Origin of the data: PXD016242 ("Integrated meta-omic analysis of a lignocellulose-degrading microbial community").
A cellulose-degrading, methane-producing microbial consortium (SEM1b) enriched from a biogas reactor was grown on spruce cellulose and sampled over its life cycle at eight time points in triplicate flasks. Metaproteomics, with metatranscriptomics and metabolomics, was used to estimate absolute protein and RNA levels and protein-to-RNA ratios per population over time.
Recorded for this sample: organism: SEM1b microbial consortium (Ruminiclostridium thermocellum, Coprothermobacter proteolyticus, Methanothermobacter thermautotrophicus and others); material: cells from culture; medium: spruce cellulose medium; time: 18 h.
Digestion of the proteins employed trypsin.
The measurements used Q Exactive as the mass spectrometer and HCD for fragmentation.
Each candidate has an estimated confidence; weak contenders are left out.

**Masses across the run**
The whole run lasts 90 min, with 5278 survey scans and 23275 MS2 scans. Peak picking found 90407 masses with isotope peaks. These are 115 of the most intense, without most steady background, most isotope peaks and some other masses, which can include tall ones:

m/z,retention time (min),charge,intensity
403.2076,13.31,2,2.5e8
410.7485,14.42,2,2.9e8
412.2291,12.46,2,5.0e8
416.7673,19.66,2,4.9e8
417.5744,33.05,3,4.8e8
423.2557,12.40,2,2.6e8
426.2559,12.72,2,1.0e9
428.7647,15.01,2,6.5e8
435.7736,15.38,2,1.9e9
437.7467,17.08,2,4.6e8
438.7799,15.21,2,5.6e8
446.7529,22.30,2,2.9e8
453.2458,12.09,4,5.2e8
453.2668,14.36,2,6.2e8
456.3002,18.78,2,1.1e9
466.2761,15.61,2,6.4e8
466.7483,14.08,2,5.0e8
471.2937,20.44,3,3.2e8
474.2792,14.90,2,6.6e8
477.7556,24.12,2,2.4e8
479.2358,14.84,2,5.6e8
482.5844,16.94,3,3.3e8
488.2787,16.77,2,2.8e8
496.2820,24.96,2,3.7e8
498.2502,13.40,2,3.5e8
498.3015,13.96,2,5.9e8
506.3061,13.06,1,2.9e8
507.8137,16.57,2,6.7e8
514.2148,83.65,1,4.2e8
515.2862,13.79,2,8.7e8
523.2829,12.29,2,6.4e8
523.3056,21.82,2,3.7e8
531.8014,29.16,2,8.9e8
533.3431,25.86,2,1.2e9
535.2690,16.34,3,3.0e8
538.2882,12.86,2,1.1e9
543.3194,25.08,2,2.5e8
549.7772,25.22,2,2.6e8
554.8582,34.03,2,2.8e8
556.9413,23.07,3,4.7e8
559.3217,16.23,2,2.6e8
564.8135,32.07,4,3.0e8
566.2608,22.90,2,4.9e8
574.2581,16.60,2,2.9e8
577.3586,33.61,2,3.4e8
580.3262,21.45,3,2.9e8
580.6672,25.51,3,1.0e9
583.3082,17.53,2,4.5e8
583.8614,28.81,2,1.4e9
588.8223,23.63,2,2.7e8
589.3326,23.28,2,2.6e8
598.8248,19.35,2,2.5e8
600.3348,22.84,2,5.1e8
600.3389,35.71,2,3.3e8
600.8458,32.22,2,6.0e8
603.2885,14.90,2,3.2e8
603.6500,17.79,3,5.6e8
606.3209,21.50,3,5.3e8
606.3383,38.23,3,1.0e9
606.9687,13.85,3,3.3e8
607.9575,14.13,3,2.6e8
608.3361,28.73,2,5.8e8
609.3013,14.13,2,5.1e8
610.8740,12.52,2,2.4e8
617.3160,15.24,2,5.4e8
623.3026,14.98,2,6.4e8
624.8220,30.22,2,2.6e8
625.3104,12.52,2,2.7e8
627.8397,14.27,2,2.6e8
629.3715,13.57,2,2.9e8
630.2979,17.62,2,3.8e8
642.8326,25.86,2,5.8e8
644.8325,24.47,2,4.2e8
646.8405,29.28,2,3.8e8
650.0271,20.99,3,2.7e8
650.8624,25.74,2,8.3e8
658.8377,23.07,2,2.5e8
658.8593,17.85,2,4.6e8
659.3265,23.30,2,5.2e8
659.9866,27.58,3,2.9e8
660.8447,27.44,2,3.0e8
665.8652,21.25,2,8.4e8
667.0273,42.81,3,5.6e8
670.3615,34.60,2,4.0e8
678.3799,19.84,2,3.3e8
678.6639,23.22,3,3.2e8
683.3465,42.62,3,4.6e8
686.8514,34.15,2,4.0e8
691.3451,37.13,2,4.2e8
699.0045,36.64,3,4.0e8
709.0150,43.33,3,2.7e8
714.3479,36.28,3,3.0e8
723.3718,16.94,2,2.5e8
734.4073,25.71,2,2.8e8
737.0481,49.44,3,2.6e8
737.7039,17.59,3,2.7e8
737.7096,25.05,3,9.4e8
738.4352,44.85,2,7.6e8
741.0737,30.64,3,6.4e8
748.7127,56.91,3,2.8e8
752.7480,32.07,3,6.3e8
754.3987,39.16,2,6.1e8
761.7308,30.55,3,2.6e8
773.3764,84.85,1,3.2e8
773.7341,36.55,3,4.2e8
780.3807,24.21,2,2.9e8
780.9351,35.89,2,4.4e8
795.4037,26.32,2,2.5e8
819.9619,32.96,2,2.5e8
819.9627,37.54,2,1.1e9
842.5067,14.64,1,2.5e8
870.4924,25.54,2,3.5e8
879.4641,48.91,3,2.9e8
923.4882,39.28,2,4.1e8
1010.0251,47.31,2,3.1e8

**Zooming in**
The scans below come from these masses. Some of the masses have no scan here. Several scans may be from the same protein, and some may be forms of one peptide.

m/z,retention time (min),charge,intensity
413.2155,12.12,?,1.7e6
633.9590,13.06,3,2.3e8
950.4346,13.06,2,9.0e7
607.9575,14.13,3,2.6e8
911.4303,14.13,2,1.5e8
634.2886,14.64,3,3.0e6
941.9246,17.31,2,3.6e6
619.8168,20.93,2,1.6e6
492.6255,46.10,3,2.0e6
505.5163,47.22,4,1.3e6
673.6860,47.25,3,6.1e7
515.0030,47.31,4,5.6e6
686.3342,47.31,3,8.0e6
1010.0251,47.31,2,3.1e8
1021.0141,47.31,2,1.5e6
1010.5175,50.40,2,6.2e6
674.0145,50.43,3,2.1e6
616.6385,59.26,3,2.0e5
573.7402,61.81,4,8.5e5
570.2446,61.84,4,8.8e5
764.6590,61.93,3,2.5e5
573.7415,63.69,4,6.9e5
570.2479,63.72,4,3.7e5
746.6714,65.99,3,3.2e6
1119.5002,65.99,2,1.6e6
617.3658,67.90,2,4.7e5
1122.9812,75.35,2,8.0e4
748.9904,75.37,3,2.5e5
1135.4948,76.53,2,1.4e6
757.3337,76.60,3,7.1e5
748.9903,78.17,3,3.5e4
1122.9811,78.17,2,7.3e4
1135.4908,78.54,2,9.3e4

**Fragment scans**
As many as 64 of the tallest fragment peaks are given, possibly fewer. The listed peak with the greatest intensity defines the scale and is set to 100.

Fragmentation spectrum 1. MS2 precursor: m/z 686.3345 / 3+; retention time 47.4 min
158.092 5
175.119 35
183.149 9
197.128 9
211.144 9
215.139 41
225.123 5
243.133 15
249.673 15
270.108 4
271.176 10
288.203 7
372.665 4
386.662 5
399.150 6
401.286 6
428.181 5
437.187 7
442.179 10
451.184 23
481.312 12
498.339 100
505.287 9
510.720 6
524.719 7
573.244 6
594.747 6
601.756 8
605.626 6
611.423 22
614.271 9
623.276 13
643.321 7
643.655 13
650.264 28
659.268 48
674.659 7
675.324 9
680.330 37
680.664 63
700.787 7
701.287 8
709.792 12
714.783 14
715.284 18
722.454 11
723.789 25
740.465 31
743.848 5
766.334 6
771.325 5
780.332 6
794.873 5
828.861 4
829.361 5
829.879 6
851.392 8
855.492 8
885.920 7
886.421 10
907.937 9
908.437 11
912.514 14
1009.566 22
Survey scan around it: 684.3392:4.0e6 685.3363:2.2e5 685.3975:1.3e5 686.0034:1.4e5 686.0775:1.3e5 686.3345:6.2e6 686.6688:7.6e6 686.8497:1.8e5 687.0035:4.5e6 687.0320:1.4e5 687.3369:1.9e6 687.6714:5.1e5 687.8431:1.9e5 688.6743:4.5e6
Candidate sequences:
1. ELLNTYEFPGDEIPIIR and a calcium ion in place of two protons (+37.947 Da), position not fixed by the fragments | good
Source protein: Elongation factor Tu (tuf, A3DJ00, Acetivibrio thermocellus)
Peak annotations: [(158.092, "y1-NH3"), (175.119, "y1"), (183.149, "internal IP-CO"), (211.144, "internal IP"), (215.139, "a2"), (225.123, "b2-H2O"), (243.133, "b2"), (249.673, "y4++"), (270.108, "internal PGD"), (271.176, "y2-NH3"), (288.203, "y2"), (399.150, "internal PGDE"), (401.286, "y3"), (481.312, "y4-NH3"), (498.339, "y4"), (505.287, "y9++"), (605.626, "y15+++"), (611.423, "y5"), (643.321, "y16+++"), (643.655, "y16+++ iso1"), (680.330, "prec-H2O+++"), (680.664, "prec-NH3+++"), (722.454, "y6-H2O"), (740.465, "y6"), (743.848, "y12++"), (851.392, "y14++"), (855.492, "y7"), (907.937, "y15++"), (908.437, "y15++ iso1"), (912.514, "y8"), (1009.566, "y9")]

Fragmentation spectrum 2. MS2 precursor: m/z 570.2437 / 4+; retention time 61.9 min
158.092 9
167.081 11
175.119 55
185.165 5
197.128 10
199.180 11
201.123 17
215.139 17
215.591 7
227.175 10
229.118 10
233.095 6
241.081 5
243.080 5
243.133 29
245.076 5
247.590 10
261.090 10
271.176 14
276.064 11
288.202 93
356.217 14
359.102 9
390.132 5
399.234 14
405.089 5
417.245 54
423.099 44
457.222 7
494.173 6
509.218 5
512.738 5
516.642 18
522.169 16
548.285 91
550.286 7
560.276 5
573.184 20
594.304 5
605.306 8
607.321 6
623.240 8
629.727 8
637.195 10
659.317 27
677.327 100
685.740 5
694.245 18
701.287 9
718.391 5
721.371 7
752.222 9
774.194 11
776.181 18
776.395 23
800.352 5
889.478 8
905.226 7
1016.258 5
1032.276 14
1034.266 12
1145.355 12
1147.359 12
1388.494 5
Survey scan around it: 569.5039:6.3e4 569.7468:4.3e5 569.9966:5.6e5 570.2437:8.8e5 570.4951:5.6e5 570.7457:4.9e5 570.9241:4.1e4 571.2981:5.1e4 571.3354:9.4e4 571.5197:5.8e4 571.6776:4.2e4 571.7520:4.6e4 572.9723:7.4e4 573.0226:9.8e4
Candidate sequences:
1. C[+57.0215]DM[+15.9949]VDDEELLELVEMEIR with an aluminium ion in place of three protons (+23.958 Da) (unlocalised) | good
Source protein: Elongation factor Tu (tuf, A3DJ00, Acetivibrio thermocellus)
Peak annotations: [(158.092, "y1-NH3"), (175.119, "y1"), (199.180, "internal LL-CO"), (201.123, "internal VE-CO"), (215.139, "internal EL-CO"), (227.175, "internal LL"), (229.118, "internal VE"), (233.095, "internal EM-CO"), (243.080, "internal EM-H2O"), (243.133, "internal EL"), (261.090, "internal EM"), (271.176, "y2-NH3"), (276.064, "b2"), (288.202, "y2"), (356.217, "internal ELL"), (359.102, "b3-CH4SO"), (390.132, "internal EME"), (399.234, "y3-H2O"), (405.089, "b3-H2O"), (417.245, "y3"), (423.099, "b3"), (494.173, "a4"), (522.169, "b4"), (548.285, "y4"), (637.195, "b5"), (659.317, "y5-H2O"), (677.327, "y5"), (776.181, "b6"), (776.395, "y6"), (889.478, "y7"), (905.226, "b7"), (1016.258, "b8-H2O"), (1034.266, "b8")]

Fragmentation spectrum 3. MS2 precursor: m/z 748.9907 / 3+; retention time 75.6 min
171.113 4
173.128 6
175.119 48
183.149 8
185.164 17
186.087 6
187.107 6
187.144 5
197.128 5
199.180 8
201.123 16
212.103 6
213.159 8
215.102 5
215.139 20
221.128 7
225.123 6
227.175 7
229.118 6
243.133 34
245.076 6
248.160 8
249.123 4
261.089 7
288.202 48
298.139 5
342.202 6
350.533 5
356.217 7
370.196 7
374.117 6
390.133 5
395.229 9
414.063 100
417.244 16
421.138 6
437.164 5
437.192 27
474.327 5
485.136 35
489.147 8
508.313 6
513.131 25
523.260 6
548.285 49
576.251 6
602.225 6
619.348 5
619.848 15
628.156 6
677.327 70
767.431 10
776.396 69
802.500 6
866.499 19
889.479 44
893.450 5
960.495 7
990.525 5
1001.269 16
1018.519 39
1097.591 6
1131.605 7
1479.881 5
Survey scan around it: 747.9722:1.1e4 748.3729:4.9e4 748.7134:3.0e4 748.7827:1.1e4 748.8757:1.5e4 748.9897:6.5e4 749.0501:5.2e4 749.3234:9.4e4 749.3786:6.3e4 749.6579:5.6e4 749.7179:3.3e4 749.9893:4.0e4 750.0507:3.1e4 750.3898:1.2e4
Compared with scan 2, this peptide measures about 33.00 Da lighter. The peaks in common include that scan's y1, y2, y3, y4, y5, y6 and y7. Moved by the same mass: scan 2's b8 to 1001.269.
Candidate sequences:
1. C[+47.9847]DM[+15.9949]VDDEELLELVEMEIR | good
Source protein: Elongation factor Tu (tuf, A3DJ00, Acetivibrio thermocellus)
Peak annotations: [(175.119, "y1"), (185.164, "internal LV-CO"), (187.107, "internal VD-CO"), (199.180, "internal LL-CO"), (201.123, "internal VE-CO"), (213.159, "internal LV"), (215.102, "internal VD"), (215.139, "internal EL-CO"), (225.123, "internal EL-H2O"), (227.175, "internal LL"), (229.118, "internal VE"), (243.133, "internal EL"), (245.076, "internal DE"), (261.089, "internal EM"), (288.202, "y2"), (342.202, "internal ELV"), (356.217, "internal ELL"), (374.117, "internal DEE"), (390.133, "internal EME"), (414.063, "b3"), (417.244, "y3"), (485.136, "a4"), (489.147, "internal DDEE"), (513.131, "b4"), (548.285, "y4"), (628.156, "b5"), (677.327, "y5"), (776.396, "y6"), (889.479, "y7"), (1001.269, "b8"), (1018.519, "y8"), (1131.605, "y9")]

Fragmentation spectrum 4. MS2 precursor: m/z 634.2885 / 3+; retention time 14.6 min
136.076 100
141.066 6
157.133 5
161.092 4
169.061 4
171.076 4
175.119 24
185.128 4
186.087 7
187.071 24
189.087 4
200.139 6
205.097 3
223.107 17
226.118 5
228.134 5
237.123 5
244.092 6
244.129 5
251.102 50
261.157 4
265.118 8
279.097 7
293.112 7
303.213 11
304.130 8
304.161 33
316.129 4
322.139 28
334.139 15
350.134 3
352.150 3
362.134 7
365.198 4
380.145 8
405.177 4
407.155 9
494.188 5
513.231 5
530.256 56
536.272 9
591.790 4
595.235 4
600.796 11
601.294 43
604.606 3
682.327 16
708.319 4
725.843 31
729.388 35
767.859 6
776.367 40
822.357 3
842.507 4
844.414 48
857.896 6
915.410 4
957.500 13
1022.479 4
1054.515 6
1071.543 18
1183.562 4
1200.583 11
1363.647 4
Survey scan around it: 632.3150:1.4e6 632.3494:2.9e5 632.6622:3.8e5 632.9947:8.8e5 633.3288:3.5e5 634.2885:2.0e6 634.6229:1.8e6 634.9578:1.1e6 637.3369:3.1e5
Candidate sequences:
1. AN[+0.9840]YTSYENIDKAPEER | firm
Source protein: Elongation factor Tu (tuf, A3DJ00, Acetivibrio thermocellus)
Peak annotations: [(136.076, "imm. Y"), (161.092, "internal TS-CO"), (169.061, "b2-H2O"), (171.076, "internal TS-H2O"), (175.119, "y1"), (187.071, "b2"), (189.087, "internal TS"), (200.139, "internal KA"), (223.107, "internal SY-CO"), (228.134, "internal NI"), (237.123, "internal YT-CO"), (244.092, "internal EN"), (244.129, "internal DK"), (251.102, "internal SY"), (265.118, "internal YT"), (279.097, "internal N[+0.9840]Y"), (293.112, "internal YE"), (304.161, "y2"), (322.139, "a3"), (334.139, "internal YTS-H2O"), (350.134, "b3"), (352.150, "internal YTS"), (362.134, "internal N[+0.9840]YT-H2O"), (365.198, "y6++"), (380.145, "internal N[+0.9840]YT"), (407.155, "internal YEN"), (494.188, "internal SYEN"), (513.231, "y4-NH3"), (530.256, "y4"), (536.272, "y9++"), (591.790, "y10-H2O++"), (600.796, "y10++"), (601.294, "y5"), (682.327, "y11++"), (725.843, "y12++"), (729.388, "y6"), (767.859, "y13-NH3++"), (776.367, "y13++"), (844.414, "y7"), (857.896, "y14++"), (915.410, "y15++"), (957.500, "y8"), (1054.515, "y9-NH3"), (1071.543, "y9"), (1183.562, "y10-NH3"), (1200.583, "y10"), (1363.647, "y11")]

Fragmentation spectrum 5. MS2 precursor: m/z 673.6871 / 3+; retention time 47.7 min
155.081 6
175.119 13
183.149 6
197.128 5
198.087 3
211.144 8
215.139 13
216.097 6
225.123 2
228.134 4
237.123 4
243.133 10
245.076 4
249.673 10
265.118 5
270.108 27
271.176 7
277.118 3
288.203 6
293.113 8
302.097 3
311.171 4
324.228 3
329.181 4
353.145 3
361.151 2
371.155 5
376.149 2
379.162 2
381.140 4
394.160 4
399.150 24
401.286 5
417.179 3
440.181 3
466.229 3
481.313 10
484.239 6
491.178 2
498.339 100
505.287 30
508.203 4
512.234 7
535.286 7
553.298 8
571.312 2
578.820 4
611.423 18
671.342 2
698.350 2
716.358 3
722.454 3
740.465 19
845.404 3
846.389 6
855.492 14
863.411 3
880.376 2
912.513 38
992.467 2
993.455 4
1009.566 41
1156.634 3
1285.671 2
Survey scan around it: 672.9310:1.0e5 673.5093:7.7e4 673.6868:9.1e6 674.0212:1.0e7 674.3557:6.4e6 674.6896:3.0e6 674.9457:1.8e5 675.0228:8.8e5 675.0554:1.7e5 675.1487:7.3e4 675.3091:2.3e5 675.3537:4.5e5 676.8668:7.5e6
Compared with scan 1, the neutral mass is about 37.94 Da lighter. Recurring here: scan 1's y4, y4++, y5, y6, y7, y8, y9 and y9++.
Candidate sequences:
1. ELLNTYEFPGDEIPIIR | firm
Source protein: Elongation factor Tu (tuf, A3DJ00, Acetivibrio thermocellus)
Peak annotations: [(155.081, "internal PG"), (175.119, "y1"), (183.149, "internal IP-CO"), (198.087, "internal NT-H2O"), (211.144, "internal IP"), (215.139, "a2"), (216.097, "internal NT"), (225.123, "b2-H2O"), (228.134, "internal LN"), (237.123, "internal TY-CO"), (243.133, "b2"), (245.076, "internal DE"), (249.673, "y4++"), (265.118, "internal TY"), (270.108, "internal PGD"), (271.176, "y2-NH3"), (277.118, "internal EF"), (288.203, "y2"), (293.113, "internal YE"), (302.097, "internal GDE"), (311.171, "internal LNT-H2O"), (324.228, "internal IPI"), (329.181, "internal LNT"), (361.151, "internal NTY-H2O"), (376.149, "internal TYE-H2O"), (379.162, "internal NTY"), (394.160, "internal TYE"), (399.150, "internal PGDE"), (401.286, "y3"), (417.179, "internal FPGD"), (440.181, "internal YEF"), (481.313, "y4-NH3"), (498.339, "y4"), (505.287, "y9++"), (508.203, "internal NTYE"), (512.234, "internal PGDEI"), (553.298, "b5-H2O"), (571.312, "b5"), (578.820, "y10++"), (611.423, "y5"), (716.358, "b6-H2O"), (722.454, "y6-H2O"), (740.465, "y6"), (845.404, "b7-H2O"), (846.389, "b7-NH3"), (855.492, "y7"), (863.411, "b7"), (912.513, "y8"), (992.467, "b8-H2O"), (993.455, "b8-NH3"), (1009.566, "y9"), (1156.634, "y10"), (1285.671, "y11")]

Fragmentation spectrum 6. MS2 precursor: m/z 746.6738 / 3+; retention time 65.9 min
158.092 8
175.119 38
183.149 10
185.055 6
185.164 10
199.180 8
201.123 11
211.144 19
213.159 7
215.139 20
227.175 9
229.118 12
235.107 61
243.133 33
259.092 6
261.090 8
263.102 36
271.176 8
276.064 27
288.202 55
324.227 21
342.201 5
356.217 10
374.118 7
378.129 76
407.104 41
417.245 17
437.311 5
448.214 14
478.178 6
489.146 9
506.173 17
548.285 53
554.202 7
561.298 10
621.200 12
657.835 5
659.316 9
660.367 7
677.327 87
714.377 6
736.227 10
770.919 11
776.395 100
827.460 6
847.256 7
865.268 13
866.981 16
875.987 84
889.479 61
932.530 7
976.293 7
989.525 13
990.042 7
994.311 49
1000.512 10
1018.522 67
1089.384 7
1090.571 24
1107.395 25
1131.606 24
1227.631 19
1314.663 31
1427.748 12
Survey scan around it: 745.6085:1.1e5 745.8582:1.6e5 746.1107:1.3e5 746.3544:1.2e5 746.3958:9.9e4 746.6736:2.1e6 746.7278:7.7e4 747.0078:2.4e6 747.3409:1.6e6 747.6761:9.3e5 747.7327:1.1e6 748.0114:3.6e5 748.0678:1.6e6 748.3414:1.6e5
Compared with scan 3, this peptide measures about 6.95 Da lighter. Shared peaks include scan 3's y2, y3, y4, y5, y6, y7, y8 and y9. Moved by the same mass: scan 3's b3 to 407.104, b4 to 506.173, b5 to 621.200, b8 to 994.311.
Candidate sequences:
1. C[+57.0215]DMVDDEELLELVEMEIR | firm
Source protein: Elongation factor Tu (tuf, A3DJ00, Acetivibrio thermocellus)
Peak annotations: [(158.092, "y1-NH3"), (175.119, "y1"), (185.164, "internal LV-CO"), (199.180, "internal LL-CO"), (201.123, "internal VE-CO"), (213.159, "internal LV"), (215.139, "internal EL-CO"), (227.175, "internal LL"), (229.118, "internal VE"), (243.133, "internal EL"), (259.092, "internal EE"), (261.090, "internal EM"), (271.176, "y2-NH3"), (276.064, "b2"), (288.202, "y2"), (342.201, "internal ELV"), (356.217, "internal ELL"), (374.118, "internal DEE"), (407.104, "b3"), (417.245, "y3"), (478.178, "a4"), (489.146, "internal DDEE"), (506.173, "b4"), (548.285, "y4"), (621.200, "b5"), (659.316, "y5-H2O"), (677.327, "y5"), (736.227, "b6"), (776.395, "y6"), (847.256, "b7-H2O"), (865.268, "b7"), (889.479, "y7"), (976.293, "b8-H2O"), (994.311, "b8"), (1000.512, "y8-H2O"), (1018.522, "y8"), (1089.384, "b9-H2O"), (1107.395, "b9"), (1131.606, "y9")]

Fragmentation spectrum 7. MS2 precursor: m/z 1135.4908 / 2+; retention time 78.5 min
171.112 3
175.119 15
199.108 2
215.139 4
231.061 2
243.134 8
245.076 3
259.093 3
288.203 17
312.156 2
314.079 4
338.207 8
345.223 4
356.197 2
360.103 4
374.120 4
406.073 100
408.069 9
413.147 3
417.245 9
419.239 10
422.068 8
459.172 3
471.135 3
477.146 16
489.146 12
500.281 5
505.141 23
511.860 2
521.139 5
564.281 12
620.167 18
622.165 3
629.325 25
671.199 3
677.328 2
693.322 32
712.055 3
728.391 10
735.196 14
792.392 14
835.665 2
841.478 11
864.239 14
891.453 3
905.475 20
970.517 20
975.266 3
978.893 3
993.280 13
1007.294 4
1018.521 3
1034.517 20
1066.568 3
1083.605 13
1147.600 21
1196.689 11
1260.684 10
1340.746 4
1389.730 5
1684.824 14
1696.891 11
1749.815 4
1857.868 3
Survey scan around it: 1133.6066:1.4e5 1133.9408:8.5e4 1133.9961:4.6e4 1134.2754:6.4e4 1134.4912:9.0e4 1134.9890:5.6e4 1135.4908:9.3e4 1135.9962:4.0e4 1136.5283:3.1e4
Compared with scan 2, this peptide measures about 7.98 Da lighter. Shared peaks include that scan's y1, y2 and y3.
Candidate sequences:
1. C[+57.0215]DM[+15.9949]VDDEELLELVEM[+15.9949]EIR | good
Source protein: Elongation factor Tu (tuf, A3DJ00, Acetivibrio thermocellus)
Peak annotations: [(175.119, "y1"), (288.203, "y2"), (360.103, "internal DDE"), (374.120, "internal DEE"), (417.245, "y3"), (459.172, "internal VDDE"), (489.146, "internal DDEE"), (500.281, "y4-CH4SO"), (564.281, "y4"), (629.325, "y5-CH4SO"), (693.322, "y5"), (728.391, "y6-CH4SO"), (792.392, "y6"), (841.478, "y7-CH4SO"), (905.475, "y7"), (970.517, "y8-CH4SO"), (1034.517, "y8"), (1083.605, "y9-CH4SO"), (1147.600, "y9"), (1196.689, "y10-CH4SO"), (1260.684, "y10"), (1389.730, "y11"), (1684.824, "y14-CH4SO")]

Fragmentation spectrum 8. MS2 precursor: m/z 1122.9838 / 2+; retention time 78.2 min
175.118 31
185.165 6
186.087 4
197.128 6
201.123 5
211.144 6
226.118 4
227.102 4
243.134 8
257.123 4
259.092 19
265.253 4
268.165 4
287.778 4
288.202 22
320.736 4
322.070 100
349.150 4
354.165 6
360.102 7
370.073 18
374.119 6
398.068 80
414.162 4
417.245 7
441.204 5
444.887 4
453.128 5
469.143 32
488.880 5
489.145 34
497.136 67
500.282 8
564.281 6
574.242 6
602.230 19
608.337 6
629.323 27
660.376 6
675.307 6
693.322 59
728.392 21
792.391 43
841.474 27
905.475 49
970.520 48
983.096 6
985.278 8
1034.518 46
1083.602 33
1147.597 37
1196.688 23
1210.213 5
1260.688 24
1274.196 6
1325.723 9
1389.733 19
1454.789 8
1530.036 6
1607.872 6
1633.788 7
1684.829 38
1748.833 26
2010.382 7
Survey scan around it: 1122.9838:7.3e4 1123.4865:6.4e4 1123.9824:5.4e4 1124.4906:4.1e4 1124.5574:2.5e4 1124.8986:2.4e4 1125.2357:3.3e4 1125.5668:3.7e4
The same neutral mass as scan 3, in a different charge state, but 3 min later. A modification may sit on another residue here, which would move the fragments between the two sites. The peaks in common include that scan's y1, y2 and y3.
Candidate sequences:
1. C[+47.9847]DMVDDEELLELVEM[+15.9949]EIR | good
Source protein: Elongation factor Tu (tuf, A3DJ00, Acetivibrio thermocellus)
Peak annotations: [(175.118, "y1"), (243.134, "internal EL"), (259.092, "internal EE"), (288.202, "y2"), (360.102, "internal DDE"), (370.073, "a3"), (374.119, "internal DEE"), (398.068, "b3"), (417.245, "y3"), (469.143, "a4"), (489.145, "internal DDEE"), (497.136, "b4"), (500.282, "y4-CH4SO"), (564.281, "y4"), (629.323, "y5-CH4SO"), (675.307, "y5-H2O"), (693.322, "y5"), (728.392, "y6-CH4SO"), (792.391, "y6"), (841.474, "y7-CH4SO"), (905.475, "y7"), (970.520, "y8-CH4SO"), (985.278, "b8"), (1034.518, "y8"), (1083.602, "y9-CH4SO"), (1147.597, "y9"), (1196.688, "y10-CH4SO"), (1260.688, "y10"), (1325.723, "y11-CH4SO"), (1389.733, "y11"), (1633.788, "y13"), (1684.829, "y14-CH4SO"), (1748.833, "y14")]

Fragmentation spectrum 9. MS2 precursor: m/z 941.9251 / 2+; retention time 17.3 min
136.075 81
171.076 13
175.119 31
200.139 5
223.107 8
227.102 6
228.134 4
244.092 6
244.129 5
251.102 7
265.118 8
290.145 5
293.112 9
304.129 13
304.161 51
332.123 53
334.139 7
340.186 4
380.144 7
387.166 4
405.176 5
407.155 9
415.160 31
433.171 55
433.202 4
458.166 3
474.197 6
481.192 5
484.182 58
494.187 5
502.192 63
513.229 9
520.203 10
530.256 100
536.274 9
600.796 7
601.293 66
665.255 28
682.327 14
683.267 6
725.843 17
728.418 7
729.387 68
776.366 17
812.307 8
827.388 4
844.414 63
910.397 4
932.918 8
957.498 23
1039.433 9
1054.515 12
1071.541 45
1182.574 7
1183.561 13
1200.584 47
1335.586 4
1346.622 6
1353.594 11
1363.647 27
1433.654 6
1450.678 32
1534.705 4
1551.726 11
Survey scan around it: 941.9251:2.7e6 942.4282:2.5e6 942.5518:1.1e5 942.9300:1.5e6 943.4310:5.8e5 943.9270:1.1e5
Against scan 4, this peptide measures about 18.01 Da lighter. Recurring here: scan 4's y9, y9++, y10, y10++, y11, y11++, y12++ and y13++. Moved by the same mass: that scan's b3 to 332.123.
Candidate sequences:
1. AN[-17.0265]YTSYENIDKAPEER | fair
Source protein: Elongation factor Tu (tuf, A3DJ00, Acetivibrio thermocellus), if the peptide is right
Peak annotations: [(136.075, "imm. Y"), (175.119, "y1"), (200.139, "internal KA"), (223.107, "internal SY-CO"), (227.102, "internal PE"), (228.134, "internal NI"), (244.092, "internal EN"), (244.129, "internal DK"), (251.102, "internal SY"), (265.118, "internal YT"), (293.112, "internal YE"), (304.129, "a3"), (304.161, "y2"), (332.123, "b3"), (380.144, "internal SYE"), (405.176, "a4"), (407.155, "internal YEN"), (415.160, "b4-H2O"), (433.171, "b4"), (433.202, "y3"), (481.192, "internal TSYE"), (494.187, "internal SYEN"), (502.192, "b5-H2O"), (513.229, "y4-NH3"), (520.203, "b5"), (530.256, "y4"), (536.274, "y9++"), (600.796, "y10++"), (601.293, "y5"), (665.255, "b6-H2O"), (682.327, "y11++"), (683.267, "b6"), (725.843, "y12++"), (729.387, "y6"), (776.366, "y13++"), (812.307, "b7"), (827.388, "y7-NH3"), (844.414, "y7"), (932.918, "prec-H2O++"), (957.498, "y8"), (1039.433, "b9"), (1054.515, "y9-NH3"), (1071.541, "y9"), (1182.574, "y10-H2O"), (1183.561, "y10-NH3"), (1200.584, "y10"), (1335.586, "b12-H2O"), (1346.622, "y11-NH3"), (1353.594, "b12"), (1363.647, "y11"), (1433.654, "y12-NH3"), (1450.678, "y12"), (1534.705, "y13-NH3"), (1551.726, "y13")]

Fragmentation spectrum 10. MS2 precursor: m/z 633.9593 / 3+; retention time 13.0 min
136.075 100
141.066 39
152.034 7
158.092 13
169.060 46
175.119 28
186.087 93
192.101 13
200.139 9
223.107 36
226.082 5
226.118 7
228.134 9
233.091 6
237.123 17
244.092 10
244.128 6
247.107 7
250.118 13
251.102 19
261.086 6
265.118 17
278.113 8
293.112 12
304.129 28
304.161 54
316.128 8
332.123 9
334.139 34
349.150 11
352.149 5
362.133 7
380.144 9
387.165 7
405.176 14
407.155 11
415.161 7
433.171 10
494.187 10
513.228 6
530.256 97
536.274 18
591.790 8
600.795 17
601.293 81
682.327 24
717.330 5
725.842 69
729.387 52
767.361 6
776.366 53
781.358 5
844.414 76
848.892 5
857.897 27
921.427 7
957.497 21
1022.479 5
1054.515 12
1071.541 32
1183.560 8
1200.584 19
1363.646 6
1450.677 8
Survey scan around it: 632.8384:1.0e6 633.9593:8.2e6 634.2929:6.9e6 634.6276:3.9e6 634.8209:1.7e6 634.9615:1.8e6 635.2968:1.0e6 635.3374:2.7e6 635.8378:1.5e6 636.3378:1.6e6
Compared with scan 4, this peptide measures about 0.99 Da lighter. Shared peaks include that scan's y9++, y10, y10++, y11, y11++, y12++, y13++ and y14++. Moved by the same mass: scan 4's b2 to 186.087, b3 to 349.150.
Candidate sequences:
1. ANYTSYENIDKAPEER | firm
Source protein: Elongation factor Tu (tuf, A3DJ00, Acetivibrio thermocellus)
Peak annotations: [(136.075, "imm. Y"), (158.092, "a2"), (169.060, "b2-NH3"), (175.119, "y1"), (186.087, "b2"), (200.139, "internal KA"), (223.107, "internal SY-CO"), (226.082, "internal EN-H2O"), (228.134, "internal NI"), (233.091, "internal SY-H2O"), (237.123, "internal YT-CO"), (244.092, "internal EN"), (244.128, "internal DK"), (247.107, "internal YT-H2O"), (250.118, "internal NY-CO"), (251.102, "internal SY"), (265.118, "internal YT"), (278.113, "internal NY"), (293.112, "internal YE"), (304.161, "y2"), (332.123, "b3-NH3"), (334.139, "internal YTS-H2O"), (349.150, "b3"), (352.149, "internal YTS"), (362.133, "internal SYE-H2O"), (380.144, "internal SYE"), (407.155, "internal YEN"), (433.171, "b4-NH3"), (494.187, "internal SYEN"), (513.228, "y4-NH3"), (530.256, "y4"), (536.274, "y9++"), (591.790, "y10-H2O++"), (600.795, "y10++"), (601.293, "y5"), (682.327, "y11++"), (717.330, "y12-NH3++"), (725.842, "y12++"), (729.387, "y6"), (767.361, "y13-H2O++"), (776.366, "y13++"), (844.414, "y7"), (848.892, "y14-H2O++"), (857.897, "y14++"), (957.497, "y8"), (1054.515, "y9-NH3"), (1071.541, "y9"), (1183.560, "y10-NH3"), (1200.584, "y10"), (1363.646, "y11"), (1450.677, "y12")]

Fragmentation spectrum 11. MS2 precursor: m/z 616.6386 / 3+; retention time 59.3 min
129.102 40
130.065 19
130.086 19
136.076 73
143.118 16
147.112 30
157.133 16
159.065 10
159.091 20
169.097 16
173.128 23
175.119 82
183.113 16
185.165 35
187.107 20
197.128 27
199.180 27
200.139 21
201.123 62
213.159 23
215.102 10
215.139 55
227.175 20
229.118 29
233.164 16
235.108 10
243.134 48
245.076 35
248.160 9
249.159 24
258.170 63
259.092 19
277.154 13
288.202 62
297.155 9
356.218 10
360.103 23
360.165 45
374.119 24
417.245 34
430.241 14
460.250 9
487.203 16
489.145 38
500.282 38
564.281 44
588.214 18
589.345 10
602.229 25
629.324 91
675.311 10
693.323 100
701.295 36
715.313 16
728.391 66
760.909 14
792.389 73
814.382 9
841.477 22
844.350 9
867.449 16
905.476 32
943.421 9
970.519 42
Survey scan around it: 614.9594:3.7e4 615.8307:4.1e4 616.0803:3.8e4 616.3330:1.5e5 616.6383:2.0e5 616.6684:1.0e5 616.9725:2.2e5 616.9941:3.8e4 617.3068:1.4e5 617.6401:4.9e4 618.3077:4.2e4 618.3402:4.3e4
Relative to scan 7, the neutral mass is about 422.07 Da lighter. Shared peaks include scan 7's y1, y2, y3, y4, y5, y6 and y7.
Candidate sequences:
1. VDDEELLELVEM[+15.9949]EIR | firm
Source protein: Elongation factor Tu (tuf, A3DJ00, Acetivibrio thermocellus)
Peak annotations: [(175.119, "y1"), (187.107, "a2"), (215.102, "b2"), (288.202, "y2"), (356.218, "internal ELL"), (360.103, "internal DDE"), (374.119, "internal DEE"), (417.245, "y3"), (487.203, "internal DEEL"), (489.145, "internal DDEE"), (500.282, "y4-CH4SO"), (564.281, "y4"), (588.214, "b5"), (629.324, "y5-CH4SO"), (675.311, "y5-H2O"), (693.323, "y5"), (701.295, "b6"), (728.391, "y6-CH4SO"), (792.389, "y6"), (814.382, "b7"), (841.477, "y7-CH4SO"), (905.476, "y7"), (943.421, "b8"), (970.519, "y8-CH4SO")]

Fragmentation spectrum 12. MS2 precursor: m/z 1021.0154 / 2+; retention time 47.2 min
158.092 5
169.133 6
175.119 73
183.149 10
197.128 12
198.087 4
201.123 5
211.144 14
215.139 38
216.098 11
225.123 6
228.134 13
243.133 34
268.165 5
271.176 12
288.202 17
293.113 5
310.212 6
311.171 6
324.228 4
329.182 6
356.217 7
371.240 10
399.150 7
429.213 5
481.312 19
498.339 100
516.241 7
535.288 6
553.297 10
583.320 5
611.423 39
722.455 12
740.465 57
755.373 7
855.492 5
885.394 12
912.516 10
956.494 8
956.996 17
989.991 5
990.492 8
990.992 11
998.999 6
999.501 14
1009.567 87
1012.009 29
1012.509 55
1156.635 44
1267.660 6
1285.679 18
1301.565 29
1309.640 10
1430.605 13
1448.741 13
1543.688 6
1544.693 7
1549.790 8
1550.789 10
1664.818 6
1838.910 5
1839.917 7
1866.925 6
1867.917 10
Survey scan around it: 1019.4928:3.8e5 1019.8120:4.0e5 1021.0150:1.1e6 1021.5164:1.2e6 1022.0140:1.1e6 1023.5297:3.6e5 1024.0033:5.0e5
Candidate sequences: no reliable match

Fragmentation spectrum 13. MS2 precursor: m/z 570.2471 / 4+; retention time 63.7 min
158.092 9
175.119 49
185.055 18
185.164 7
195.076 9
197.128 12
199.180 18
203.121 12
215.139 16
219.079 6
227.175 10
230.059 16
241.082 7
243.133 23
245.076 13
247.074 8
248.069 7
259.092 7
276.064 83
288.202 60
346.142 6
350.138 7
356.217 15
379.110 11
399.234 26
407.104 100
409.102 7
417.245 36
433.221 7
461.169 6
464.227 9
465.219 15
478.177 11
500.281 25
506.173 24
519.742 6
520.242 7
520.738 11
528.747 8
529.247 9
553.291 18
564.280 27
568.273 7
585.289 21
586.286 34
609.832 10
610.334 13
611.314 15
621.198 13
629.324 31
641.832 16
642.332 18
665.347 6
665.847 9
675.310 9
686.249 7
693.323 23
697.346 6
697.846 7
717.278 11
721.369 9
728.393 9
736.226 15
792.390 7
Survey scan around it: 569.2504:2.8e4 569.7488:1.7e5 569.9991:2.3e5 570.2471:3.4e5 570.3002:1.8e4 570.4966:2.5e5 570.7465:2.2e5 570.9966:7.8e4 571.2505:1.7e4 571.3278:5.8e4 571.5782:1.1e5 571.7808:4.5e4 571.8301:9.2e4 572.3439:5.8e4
Same precursor as scan 2, but 2 min later. A modification may sit on another residue here, which would move the fragments between the two sites. The peaks in common include that scan's b2, y1, y2 and y3.
Candidate sequences:
1. C[+57.0215]DMVDDEELLELVEM[+15.9949]EIR plus an aluminium ion in place of three protons (+23.958 Da), site not determined | good
Source protein: Elongation factor Tu (tuf, A3DJ00, Acetivibrio thermocellus)
Peak annotations: [(158.092, "y1-NH3"), (175.119, "y1"), (199.180, "internal LL-CO"), (215.139, "internal EL-CO"), (219.079, "internal DM-CO"), (227.175, "internal LL"), (241.082, "internal EE-H2O"), (243.133, "internal EL"), (245.076, "internal DE"), (247.074, "internal DM"), (248.069, "a2"), (259.092, "internal EE"), (276.064, "b2"), (288.202, "y2"), (346.142, "internal DMV"), (350.138, "y5-H2O++"), (356.217, "internal ELL"), (379.110, "a3"), (399.234, "y3-H2O"), (407.104, "b3"), (417.245, "y3"), (433.221, "y7-CH4SO++"), (461.169, "internal DMVD"), (465.219, "y7++"), (478.177, "a4"), (500.281, "y4-CH4SO"), (506.173, "b4"), (520.738, "y8-H2O++"), (564.280, "y4"), (586.286, "y9++"), (621.198, "b5"), (717.278, "y5"), (736.226, "b6")]

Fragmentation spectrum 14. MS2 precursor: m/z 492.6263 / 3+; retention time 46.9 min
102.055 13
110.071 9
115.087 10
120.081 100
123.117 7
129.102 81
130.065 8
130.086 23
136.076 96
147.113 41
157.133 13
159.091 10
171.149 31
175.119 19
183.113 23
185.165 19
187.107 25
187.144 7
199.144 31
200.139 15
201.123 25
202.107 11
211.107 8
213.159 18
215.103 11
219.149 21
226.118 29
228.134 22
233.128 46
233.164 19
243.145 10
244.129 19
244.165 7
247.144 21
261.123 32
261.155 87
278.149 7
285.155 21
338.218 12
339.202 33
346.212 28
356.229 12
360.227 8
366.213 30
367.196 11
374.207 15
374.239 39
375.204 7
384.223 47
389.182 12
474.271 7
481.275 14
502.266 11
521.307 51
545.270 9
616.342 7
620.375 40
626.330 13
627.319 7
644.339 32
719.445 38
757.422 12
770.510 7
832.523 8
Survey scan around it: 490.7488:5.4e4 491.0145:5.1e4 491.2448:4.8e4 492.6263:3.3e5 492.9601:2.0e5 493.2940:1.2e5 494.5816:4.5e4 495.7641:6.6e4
Candidate sequences:
1. QVGVPYIVVFLNK | firm
Source protein: Elongation factor Tu (tuf, A3DJ00, Acetivibrio thermocellus)
Peak annotations: [(120.081, "imm. F"), (129.102, "y1-H2O"), (130.086, "y1-NH3"), (136.076, "imm. Y"), (147.113, "y1"), (171.149, "internal VV-CO"), (185.165, "internal IV-CO"), (199.144, "internal VV"), (200.139, "a2"), (211.107, "b2-NH3"), (213.159, "internal IV"), (219.149, "internal VF-CO"), (228.134, "b2"), (233.128, "internal PY-CO"), (243.145, "y2-H2O"), (244.129, "y2-NH3"), (247.144, "internal VF"), (261.123, "internal PY"), (261.155, "y2"), (285.155, "b3"), (346.212, "internal VVF"), (356.229, "y3-H2O"), (360.227, "y6++"), (366.213, "b4-H2O"), (367.196, "b4-NH3"), (374.207, "internal PYI"), (374.239, "y3"), (375.204, "internal FLN"), (384.223, "b4"), (474.271, "internal VFLN"), (481.275, "b5"), (521.307, "y4"), (616.342, "a6"), (620.375, "y5"), (626.330, "b6-H2O"), (627.319, "b6-NH3"), (644.339, "b6"), (719.445, "y6"), (757.422, "b7"), (832.523, "y7")]

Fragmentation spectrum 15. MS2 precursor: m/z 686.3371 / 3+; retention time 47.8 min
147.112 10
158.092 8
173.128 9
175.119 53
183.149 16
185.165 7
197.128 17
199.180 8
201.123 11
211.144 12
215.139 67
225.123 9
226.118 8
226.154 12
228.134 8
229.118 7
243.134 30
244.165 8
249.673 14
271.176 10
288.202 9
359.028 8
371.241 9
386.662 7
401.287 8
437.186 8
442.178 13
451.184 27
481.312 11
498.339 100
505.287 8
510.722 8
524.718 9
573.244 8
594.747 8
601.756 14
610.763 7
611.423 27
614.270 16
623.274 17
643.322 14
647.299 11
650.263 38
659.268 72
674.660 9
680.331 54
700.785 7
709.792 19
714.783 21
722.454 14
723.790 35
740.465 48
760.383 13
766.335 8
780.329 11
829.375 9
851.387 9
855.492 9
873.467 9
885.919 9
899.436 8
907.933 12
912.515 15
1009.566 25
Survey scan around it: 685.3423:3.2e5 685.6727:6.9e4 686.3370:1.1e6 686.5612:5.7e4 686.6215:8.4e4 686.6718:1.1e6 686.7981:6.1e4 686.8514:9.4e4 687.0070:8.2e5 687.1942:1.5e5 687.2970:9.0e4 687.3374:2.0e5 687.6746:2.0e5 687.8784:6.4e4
Against scan 5, this peptide measures about 37.95 Da heavier. The peaks in common include scan 5's y4, y4++, y5, y6, y7, y8, y9 and y9++.
Candidate sequences:
1. ELLNTYEFPGDEIPIIR with a potassium ion in place of a proton (+37.956 Da); the site is not settled | good
Source protein: Elongation factor Tu (tuf, A3DJ00, Acetivibrio thermocellus)
Peak annotations: [(158.092, "y1-NH3"), (175.119, "y1"), (183.149, "internal IP-CO"), (211.144, "internal IP"), (215.139, "a2"), (225.123, "b2-H2O"), (228.134, "internal LN"), (243.134, "b2"), (249.673, "y4++"), (271.176, "y2-NH3"), (288.202, "y2"), (401.287, "y3"), (481.312, "y4-NH3"), (498.339, "y4"), (505.287, "y9++"), (611.423, "y5"), (643.322, "y16+++"), (680.331, "prec-H2O+++"), (722.454, "y6-H2O"), (740.465, "y6"), (855.492, "y7"), (907.933, "y15++"), (912.515, "y8"), (1009.566, "y9")]

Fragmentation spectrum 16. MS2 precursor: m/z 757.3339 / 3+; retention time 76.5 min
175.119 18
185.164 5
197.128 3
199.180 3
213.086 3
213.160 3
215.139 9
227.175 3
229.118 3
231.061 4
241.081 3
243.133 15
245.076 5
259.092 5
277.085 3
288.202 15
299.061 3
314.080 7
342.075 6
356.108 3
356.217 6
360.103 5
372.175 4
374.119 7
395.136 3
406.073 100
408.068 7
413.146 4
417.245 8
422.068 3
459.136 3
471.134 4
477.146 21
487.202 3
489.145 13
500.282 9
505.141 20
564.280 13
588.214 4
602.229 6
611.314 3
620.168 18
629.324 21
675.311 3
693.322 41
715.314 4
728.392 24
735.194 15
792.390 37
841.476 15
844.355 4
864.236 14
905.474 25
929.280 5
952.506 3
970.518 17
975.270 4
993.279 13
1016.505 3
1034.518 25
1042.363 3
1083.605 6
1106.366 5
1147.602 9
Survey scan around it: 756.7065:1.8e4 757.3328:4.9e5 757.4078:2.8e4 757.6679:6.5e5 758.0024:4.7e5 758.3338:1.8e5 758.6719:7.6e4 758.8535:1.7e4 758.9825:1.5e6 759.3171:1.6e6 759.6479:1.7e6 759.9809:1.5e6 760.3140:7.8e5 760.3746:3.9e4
Same neutral mass as scan 7, in a different charge state, but 2 min earlier. Recurring here: that scan's y2, y3, y4, y5, y6, y7, y8 and y9.
Candidate sequences:
1. C[+57.0215]DM[+15.9949]VDDEELLELVEM[+15.9949]EIR | firm
Source protein: Elongation factor Tu (tuf, A3DJ00, Acetivibrio thermocellus)
Peak annotations: [(175.119, "y1"), (288.202, "y2"), (356.108, "internal DEE-H2O"), (356.217, "internal ELL"), (360.103, "internal DDE"), (372.175, "internal EEL"), (374.119, "internal DEE"), (417.245, "y3"), (487.202, "internal DEEL"), (489.145, "internal DDEE"), (500.282, "y4-CH4SO"), (564.280, "y4"), (629.324, "y5-CH4SO"), (675.311, "y5-H2O"), (693.322, "y5"), (728.392, "y6-CH4SO"), (792.390, "y6"), (841.476, "y7-CH4SO"), (905.474, "y7"), (970.518, "y8-CH4SO"), (1016.505, "y8-H2O"), (1034.518, "y8"), (1083.605, "y9-CH4SO"), (1147.602, "y9")]

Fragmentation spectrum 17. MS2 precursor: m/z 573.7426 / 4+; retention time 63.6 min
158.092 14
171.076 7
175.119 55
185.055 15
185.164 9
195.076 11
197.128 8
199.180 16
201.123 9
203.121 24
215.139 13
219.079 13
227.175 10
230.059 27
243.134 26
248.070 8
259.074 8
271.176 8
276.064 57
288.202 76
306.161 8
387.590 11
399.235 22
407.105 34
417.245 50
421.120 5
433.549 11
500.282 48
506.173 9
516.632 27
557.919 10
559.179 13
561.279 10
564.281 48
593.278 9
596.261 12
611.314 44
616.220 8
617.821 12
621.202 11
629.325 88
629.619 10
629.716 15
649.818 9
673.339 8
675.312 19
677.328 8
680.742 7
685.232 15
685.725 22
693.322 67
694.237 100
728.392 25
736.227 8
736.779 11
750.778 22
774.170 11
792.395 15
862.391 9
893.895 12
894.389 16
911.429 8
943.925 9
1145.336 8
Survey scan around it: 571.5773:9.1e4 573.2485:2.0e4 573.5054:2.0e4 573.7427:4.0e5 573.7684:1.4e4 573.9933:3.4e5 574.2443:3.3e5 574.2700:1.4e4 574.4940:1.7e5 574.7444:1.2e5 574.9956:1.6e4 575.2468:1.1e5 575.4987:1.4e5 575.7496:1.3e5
Candidate sequences: unknown

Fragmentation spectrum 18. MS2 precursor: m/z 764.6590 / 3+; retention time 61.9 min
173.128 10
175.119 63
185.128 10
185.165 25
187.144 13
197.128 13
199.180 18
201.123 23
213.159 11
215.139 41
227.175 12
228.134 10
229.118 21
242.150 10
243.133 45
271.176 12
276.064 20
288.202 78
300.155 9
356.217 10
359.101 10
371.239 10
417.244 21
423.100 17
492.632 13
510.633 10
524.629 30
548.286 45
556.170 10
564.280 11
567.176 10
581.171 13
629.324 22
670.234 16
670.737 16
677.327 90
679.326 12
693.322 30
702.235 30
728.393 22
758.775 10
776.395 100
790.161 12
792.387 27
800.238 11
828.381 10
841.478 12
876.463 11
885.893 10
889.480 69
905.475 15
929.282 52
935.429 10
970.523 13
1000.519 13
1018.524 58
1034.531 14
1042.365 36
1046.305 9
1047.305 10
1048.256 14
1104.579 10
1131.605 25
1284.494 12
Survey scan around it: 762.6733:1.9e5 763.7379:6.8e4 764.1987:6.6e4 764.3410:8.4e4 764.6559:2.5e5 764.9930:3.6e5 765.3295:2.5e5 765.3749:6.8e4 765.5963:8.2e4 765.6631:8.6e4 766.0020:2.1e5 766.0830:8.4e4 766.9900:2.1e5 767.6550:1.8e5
Compared with scan 16, the neutral mass is about 21.98 Da heavier. Shared peaks include that scan's y1, y2 and y3.
Candidate sequences:
1. C[+57.0215]DM[+15.9949]VDDEELLELVEMEIR, carrying a potassium ion in place of a proton (+37.956 Da) at an undetermined site | good
Source protein: Elongation factor Tu (tuf, A3DJ00, Acetivibrio thermocellus)
Peak annotations: [(175.119, "y1"), (185.165, "internal LV-CO"), (199.180, "internal LL-CO"), (201.123, "internal VE-CO"), (213.159, "internal LV"), (215.139, "internal EL-CO"), (227.175, "internal LL"), (229.118, "internal VE"), (243.133, "internal EL"), (271.176, "y2-NH3"), (276.064, "b2"), (288.202, "y2"), (356.217, "internal ELL"), (359.101, "b3-CH4SO"), (417.244, "y3"), (423.100, "b3"), (548.286, "y4"), (677.327, "y5"), (776.395, "y6"), (828.381, "y13++"), (885.893, "y14++"), (889.480, "y7"), (935.429, "y15++"), (1000.519, "y8-H2O"), (1018.524, "y8"), (1048.256, "b8"), (1131.605, "y9")]

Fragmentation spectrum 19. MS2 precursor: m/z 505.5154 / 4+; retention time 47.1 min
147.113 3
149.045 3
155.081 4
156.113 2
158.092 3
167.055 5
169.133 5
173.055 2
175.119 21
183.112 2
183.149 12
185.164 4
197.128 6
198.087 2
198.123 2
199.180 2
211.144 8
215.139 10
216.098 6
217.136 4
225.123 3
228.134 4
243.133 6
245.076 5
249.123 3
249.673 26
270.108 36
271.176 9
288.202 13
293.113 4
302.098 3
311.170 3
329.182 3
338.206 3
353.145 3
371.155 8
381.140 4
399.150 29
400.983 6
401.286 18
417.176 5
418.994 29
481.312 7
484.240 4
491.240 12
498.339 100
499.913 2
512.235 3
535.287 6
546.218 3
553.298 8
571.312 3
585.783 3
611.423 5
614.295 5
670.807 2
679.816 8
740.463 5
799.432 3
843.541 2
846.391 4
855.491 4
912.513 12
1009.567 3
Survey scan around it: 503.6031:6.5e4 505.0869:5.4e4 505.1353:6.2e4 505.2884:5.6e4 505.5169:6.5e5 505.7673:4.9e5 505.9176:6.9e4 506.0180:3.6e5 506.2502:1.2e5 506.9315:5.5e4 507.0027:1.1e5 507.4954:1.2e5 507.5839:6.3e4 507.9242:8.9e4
Same neutral mass as scan 5, in a different charge state. Recurring here: scan 5's y3, y4, y4++, y5, y6, y7, y8 and y9.
Candidate sequences:
1. ELLNTYEFPGDEIPIIR | firm
Source protein: Elongation factor Tu (tuf, A3DJ00, Acetivibrio thermocellus)
Peak annotations: [(155.081, "internal PG"), (158.092, "y1-NH3"), (173.055, "internal GD"), (175.119, "y1"), (183.149, "internal IP-CO"), (198.087, "internal NT-H2O"), (211.144, "internal IP"), (215.139, "a2"), (216.098, "internal NT"), (225.123, "b2-H2O"), (228.134, "internal LN"), (243.133, "b2"), (245.076, "internal DE"), (249.673, "y4++"), (270.108, "internal PGD"), (271.176, "y2-NH3"), (288.202, "y2"), (293.113, "internal YE"), (302.098, "internal GDE"), (311.170, "internal LNT-H2O"), (329.182, "internal LNT"), (338.206, "b3-H2O"), (399.150, "internal PGDE"), (401.286, "y3"), (417.176, "internal FPGD"), (481.312, "y4-NH3"), (498.339, "y4"), (512.235, "internal PGDEI"), (553.298, "b5-H2O"), (571.312, "b5"), (611.423, "y5"), (740.463, "y6"), (846.391, "b7-NH3"), (855.491, "y7"), (912.513, "y8"), (1009.567, "y9")]

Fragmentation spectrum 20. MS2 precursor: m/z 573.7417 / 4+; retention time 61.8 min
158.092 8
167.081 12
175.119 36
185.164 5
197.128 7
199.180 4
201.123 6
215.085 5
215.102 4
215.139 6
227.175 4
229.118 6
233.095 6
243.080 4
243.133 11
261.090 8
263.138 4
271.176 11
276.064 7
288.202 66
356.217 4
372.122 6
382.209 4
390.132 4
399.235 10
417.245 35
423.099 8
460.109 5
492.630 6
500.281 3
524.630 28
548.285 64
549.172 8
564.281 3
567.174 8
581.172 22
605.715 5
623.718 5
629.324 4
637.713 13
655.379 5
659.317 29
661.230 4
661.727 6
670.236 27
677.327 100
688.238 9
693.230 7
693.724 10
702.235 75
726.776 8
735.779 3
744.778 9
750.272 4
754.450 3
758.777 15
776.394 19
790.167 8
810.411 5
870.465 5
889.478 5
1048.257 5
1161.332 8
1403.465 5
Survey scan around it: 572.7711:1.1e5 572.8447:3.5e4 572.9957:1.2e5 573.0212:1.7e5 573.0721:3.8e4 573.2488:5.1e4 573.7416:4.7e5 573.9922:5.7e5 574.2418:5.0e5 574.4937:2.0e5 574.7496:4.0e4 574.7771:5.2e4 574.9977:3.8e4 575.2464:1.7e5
The same neutral mass as scan 18, at another charge and at about the same time. The peaks in common include scan 18's b8, y1, y2, y3, y4, y5, y6 and y7.
Candidate sequences:
1. C[+57.0215]DM[+15.9949]VDDEELLELVEMEIR plus a potassium ion in place of a proton (+37.956 Da), site not determined | good
Source protein: Elongation factor Tu (tuf, A3DJ00, Acetivibrio thermocellus)
Peak annotations: [(158.092, "y1-NH3"), (175.119, "y1"), (199.180, "internal LL-CO"), (201.123, "internal VE-CO"), (215.102, "internal VD"), (215.139, "internal EL-CO"), (227.175, "internal LL"), (229.118, "internal VE"), (233.095, "internal EM-CO"), (243.080, "internal EM-H2O"), (243.133, "internal EL"), (261.090, "internal EM"), (271.176, "y2-NH3"), (276.064, "b2"), (288.202, "y2"), (356.217, "internal ELL"), (372.122, "internal EME-H2O"), (390.132, "internal EME"), (399.235, "y3-H2O"), (417.245, "y3"), (423.099, "b3"), (548.285, "y4"), (659.317, "y5-H2O"), (677.327, "y5"), (776.394, "y6"), (889.478, "y7"), (1048.257, "b8"), (1161.332, "b9"), (1403.465, "b11")]

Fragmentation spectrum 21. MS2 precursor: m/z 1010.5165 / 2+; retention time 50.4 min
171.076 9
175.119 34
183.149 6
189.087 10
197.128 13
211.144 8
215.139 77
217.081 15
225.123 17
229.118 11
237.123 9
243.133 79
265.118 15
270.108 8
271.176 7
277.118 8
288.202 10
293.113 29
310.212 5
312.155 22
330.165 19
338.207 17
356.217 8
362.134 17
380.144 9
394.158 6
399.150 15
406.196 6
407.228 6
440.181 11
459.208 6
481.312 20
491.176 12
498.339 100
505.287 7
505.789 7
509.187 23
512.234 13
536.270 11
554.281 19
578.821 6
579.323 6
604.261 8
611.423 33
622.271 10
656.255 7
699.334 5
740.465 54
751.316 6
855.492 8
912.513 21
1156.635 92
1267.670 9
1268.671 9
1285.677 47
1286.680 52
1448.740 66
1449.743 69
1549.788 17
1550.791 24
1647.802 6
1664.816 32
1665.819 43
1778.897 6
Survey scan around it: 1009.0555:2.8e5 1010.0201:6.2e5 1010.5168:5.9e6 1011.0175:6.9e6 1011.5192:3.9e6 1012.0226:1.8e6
Against scan 5, the neutral mass is about 0.98 Da heavier. Shared peaks include that scan's y5, y6, y7, y8, y9++, y10, y10++ and y11.
Candidate sequences:
1. ELLN[+0.9840]TYEFPGDEIPIIR | firm
Source protein: Elongation factor Tu (tuf, A3DJ00, Acetivibrio thermocellus)
Peak annotations: [(175.119, "y1"), (183.149, "internal IP-CO"), (189.087, "internal N[+0.9840]T-CO"), (211.144, "internal IP"), (215.139, "a2"), (217.081, "internal N[+0.9840]T"), (225.123, "b2-H2O"), (229.118, "internal LN[+0.9840]"), (237.123, "internal TY-CO"), (243.133, "b2"), (265.118, "internal TY"), (270.108, "internal PGD"), (271.176, "y2-NH3"), (277.118, "internal EF"), (288.202, "y2"), (293.113, "internal YE"), (312.155, "internal LN[+0.9840]T-H2O"), (330.165, "internal LN[+0.9840]T"), (338.207, "b3-H2O"), (356.217, "b3"), (362.134, "internal N[+0.9840]TY-H2O"), (380.144, "internal N[+0.9840]TY"), (394.158, "internal TYE"), (399.150, "internal PGDE"), (440.181, "internal YEF"), (481.312, "y4-NH3"), (498.339, "y4"), (505.287, "y9++"), (505.789, "y9++ iso1"), (509.187, "internal N[+0.9840]TYE"), (512.234, "internal PGDEI"), (554.281, "b5-H2O"), (578.821, "y10++"), (579.323, "y10++ iso1"), (611.423, "y5"), (740.465, "y6"), (855.492, "y7"), (912.513, "y8"), (1156.635, "y10"), (1267.670, "y11-H2O"), (1268.671, "y11-H2O iso1"), (1285.677, "y11"), (1286.680, "y11 iso1"), (1448.740, "y12"), (1449.743, "y12 iso1"), (1549.788, "y13"), (1550.791, "y13 iso1"), (1664.816, "y14"), (1665.819, "y14 iso1")]

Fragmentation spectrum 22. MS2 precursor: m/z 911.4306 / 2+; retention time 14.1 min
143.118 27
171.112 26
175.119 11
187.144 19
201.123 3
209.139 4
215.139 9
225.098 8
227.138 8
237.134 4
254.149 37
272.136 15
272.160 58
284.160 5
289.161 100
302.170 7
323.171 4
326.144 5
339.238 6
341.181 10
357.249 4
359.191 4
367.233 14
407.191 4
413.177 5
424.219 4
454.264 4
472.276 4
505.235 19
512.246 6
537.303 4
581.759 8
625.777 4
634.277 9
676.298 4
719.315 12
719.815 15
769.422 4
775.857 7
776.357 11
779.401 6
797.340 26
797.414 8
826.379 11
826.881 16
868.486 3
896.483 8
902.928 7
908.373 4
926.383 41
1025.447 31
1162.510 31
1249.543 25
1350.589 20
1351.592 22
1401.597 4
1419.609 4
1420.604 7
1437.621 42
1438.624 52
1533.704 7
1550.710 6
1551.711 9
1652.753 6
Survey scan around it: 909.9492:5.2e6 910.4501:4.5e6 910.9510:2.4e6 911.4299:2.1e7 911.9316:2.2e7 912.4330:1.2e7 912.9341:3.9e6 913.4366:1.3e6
Candidate sequences:
1. GITISTSHVEYETDNR | firm
Source protein: Elongation factor Tu (tuf, A3DJ00, Acetivibrio thermocellus)
Peak annotations: [(143.118, "a2"), (171.112, "b2"), (175.119, "y1"), (187.144, "internal IT-CO"), (201.123, "internal IS"), (209.139, "internal HV-CO"), (215.139, "internal IT"), (225.098, "internal SH"), (237.134, "internal HV"), (254.149, "b3-H2O"), (272.136, "y2-NH3"), (272.160, "b3"), (284.160, "internal TIS-H2O"), (289.161, "y2"), (302.170, "internal TIS"), (326.144, "internal TSH"), (367.233, "b4-H2O"), (413.177, "internal STSH"), (454.264, "b5-H2O"), (472.276, "b5"), (505.235, "y4"), (581.759, "y9++"), (634.277, "y5"), (719.315, "y12++"), (719.815, "y12++ iso1"), (769.422, "a8"), (775.857, "y13++"), (776.357, "y13++ iso1"), (779.401, "b8-H2O"), (797.340, "y6"), (797.414, "b8"), (826.379, "y14++"), (826.881, "y14++ iso1"), (868.486, "a9"), (896.483, "b9"), (908.373, "y7-H2O"), (926.383, "y7"), (1025.447, "y8"), (1162.510, "y9"), (1249.543, "y10"), (1350.589, "y11"), (1351.592, "y11 iso1"), (1419.609, "y12-H2O"), (1420.604, "y12-NH3"), (1437.621, "y12"), (1438.624, "y12 iso1"), (1533.704, "b14"), (1550.710, "y13"), (1551.711, "y13 iso1")]

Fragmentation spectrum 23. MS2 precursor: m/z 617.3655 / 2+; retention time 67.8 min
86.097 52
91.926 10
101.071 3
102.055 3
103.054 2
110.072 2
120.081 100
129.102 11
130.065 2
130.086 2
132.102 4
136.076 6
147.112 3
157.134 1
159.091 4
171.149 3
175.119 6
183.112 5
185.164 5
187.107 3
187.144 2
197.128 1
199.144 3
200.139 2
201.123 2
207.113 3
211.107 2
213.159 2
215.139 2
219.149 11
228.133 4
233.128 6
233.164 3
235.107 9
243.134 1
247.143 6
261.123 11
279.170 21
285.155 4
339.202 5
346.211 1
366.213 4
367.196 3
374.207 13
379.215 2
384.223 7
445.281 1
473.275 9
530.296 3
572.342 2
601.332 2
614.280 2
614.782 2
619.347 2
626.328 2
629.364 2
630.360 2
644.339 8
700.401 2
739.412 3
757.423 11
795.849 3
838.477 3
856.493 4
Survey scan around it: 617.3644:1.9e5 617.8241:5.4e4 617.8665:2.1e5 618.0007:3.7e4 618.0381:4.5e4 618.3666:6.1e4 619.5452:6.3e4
Relative to scan 14, this peptide measures about 242.14 Da lighter. The peaks in common include that scan's b2, b3, b4, b6 and b7. Shifted by that mass: scan 14's y3 to 132.102 (y1 here), y4 to 279.170 (y2 here).
Candidate sequences:
1. QVGVPYIVVFL | firm
Source protein: Elongation factor Tu (tuf, A3DJ00, Acetivibrio thermocellus)
Peak annotations: [(86.097, "imm. L/I"), (101.071, "a1"), (120.081, "imm. F"), (132.102, "y1"), (136.076, "imm. Y"), (171.149, "internal VV-CO"), (185.164, "internal IV-CO"), (197.128, "internal VP"), (199.144, "internal VV"), (200.139, "a2"), (211.107, "b2-NH3"), (213.159, "internal IV"), (219.149, "internal VF-CO"), (228.133, "b2"), (233.128, "internal PY-CO"), (247.143, "internal VF"), (261.123, "internal PY"), (279.170, "y2"), (285.155, "b3"), (346.211, "internal VVF"), (366.213, "b4-H2O"), (367.196, "b4-NH3"), (374.207, "internal PYI"), (384.223, "b4"), (473.275, "internal VPYI"), (572.342, "internal PYIVV"), (626.328, "b6-H2O"), (644.339, "b6"), (739.412, "b7-H2O"), (757.423, "b7"), (838.477, "b8-H2O"), (856.493, "b8")]

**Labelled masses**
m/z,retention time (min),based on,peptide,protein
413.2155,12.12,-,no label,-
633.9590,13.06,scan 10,ANYTSYENIDKAPEER,tuf
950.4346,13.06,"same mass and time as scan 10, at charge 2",ANYTSYENIDKAPEER,tuf
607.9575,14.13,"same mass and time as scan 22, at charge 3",GITISTSHVEYETDNR,tuf
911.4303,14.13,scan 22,GITISTSHVEYETDNR,tuf
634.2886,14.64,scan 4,AN[+0.9840]YTSYENIDKAPEER,tuf
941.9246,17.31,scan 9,AN[-17.0265]YTSYENIDKAPEER (uncertain),"tuf, if the peptide is right"
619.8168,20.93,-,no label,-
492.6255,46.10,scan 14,QVGVPYIVVFLNK,tuf
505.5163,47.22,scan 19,ELLNTYEFPGDEIPIIR,tuf
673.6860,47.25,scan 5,ELLNTYEFPGDEIPIIR,tuf
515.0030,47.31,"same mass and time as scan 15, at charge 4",ELLNTYEFPGDEIPIIR with a potassium ion in place of a proton (+37.956 Da); the site is not settled,tuf
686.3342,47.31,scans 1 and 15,ELLNTYEFPGDEIPIIR with a calcium ion in place of two protons (+37.947 Da) (unlocalised),tuf
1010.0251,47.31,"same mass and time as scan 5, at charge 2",ELLNTYEFPGDEIPIIR,tuf
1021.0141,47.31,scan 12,no label,-
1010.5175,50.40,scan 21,ELLN[+0.9840]TYEFPGDEIPIIR,tuf
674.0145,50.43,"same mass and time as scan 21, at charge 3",ELLN[+0.9840]TYEFPGDEIPIIR,tuf
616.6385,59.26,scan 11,VDDEELLELVEM[+15.9949]EIR,tuf
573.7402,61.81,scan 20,C[+57.0215]DM[+15.9949]VDDEELLELVEMEIR with a potassium ion in place of a proton (+37.956 Da) (unlocalised),tuf
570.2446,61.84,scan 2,C[+57.0215]DM[+15.9949]VDDEELLELVEMEIR with an aluminium ion in place of three protons (+23.958 Da) (unlocalised),tuf
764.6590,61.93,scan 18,"C[+57.0215]DM[+15.9949]VDDEELLELVEMEIR, carrying a potassium ion in place of a proton (+37.956 Da) at an undetermined site",tuf
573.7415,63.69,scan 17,no label,-
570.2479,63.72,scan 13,C[+57.0215]DMVDDEELLELVEM[+15.9949]EIR with an aluminium ion in place of three protons (+23.958 Da); the site is not settled,tuf
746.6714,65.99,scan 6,C[+57.0215]DMVDDEELLELVEMEIR,tuf
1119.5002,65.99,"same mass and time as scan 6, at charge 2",C[+57.0215]DMVDDEELLELVEMEIR,tuf
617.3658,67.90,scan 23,QVGVPYIVVFL,tuf
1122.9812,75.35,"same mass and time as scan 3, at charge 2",C[+47.9847]DM[+15.9949]VDDEELLELVEMEIR,tuf
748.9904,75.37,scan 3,C[+47.9847]DM[+15.9949]VDDEELLELVEMEIR,tuf
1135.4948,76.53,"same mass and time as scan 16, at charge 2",C[+57.0215]DM[+15.9949]VDDEELLELVEM[+15.9949]EIR,tuf
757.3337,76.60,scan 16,C[+57.0215]DM[+15.9949]VDDEELLELVEM[+15.9949]EIR,tuf
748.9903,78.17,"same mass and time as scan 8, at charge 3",C[+47.9847]DMVDDEELLELVEM[+15.9949]EIR,tuf
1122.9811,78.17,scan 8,C[+47.9847]DMVDDEELLELVEM[+15.9949]EIR,tuf
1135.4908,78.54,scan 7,C[+57.0215]DM[+15.9949]VDDEELLELVEM[+15.9949]EIR,tuf

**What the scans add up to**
- Scans 1, 2, 3, 4, 5, 6, 7, 8, 10, 11, 13, 14, 15, 16, 18, 19, 20, 21, 22 and 23: 7 peptides of Elongation factor Tu (tuf, A3DJ00, Acetivibrio thermocellus). These scans cover residues 42-57, 60-75 and 125-172 of its 400 residues. Scan 9 may belong here too.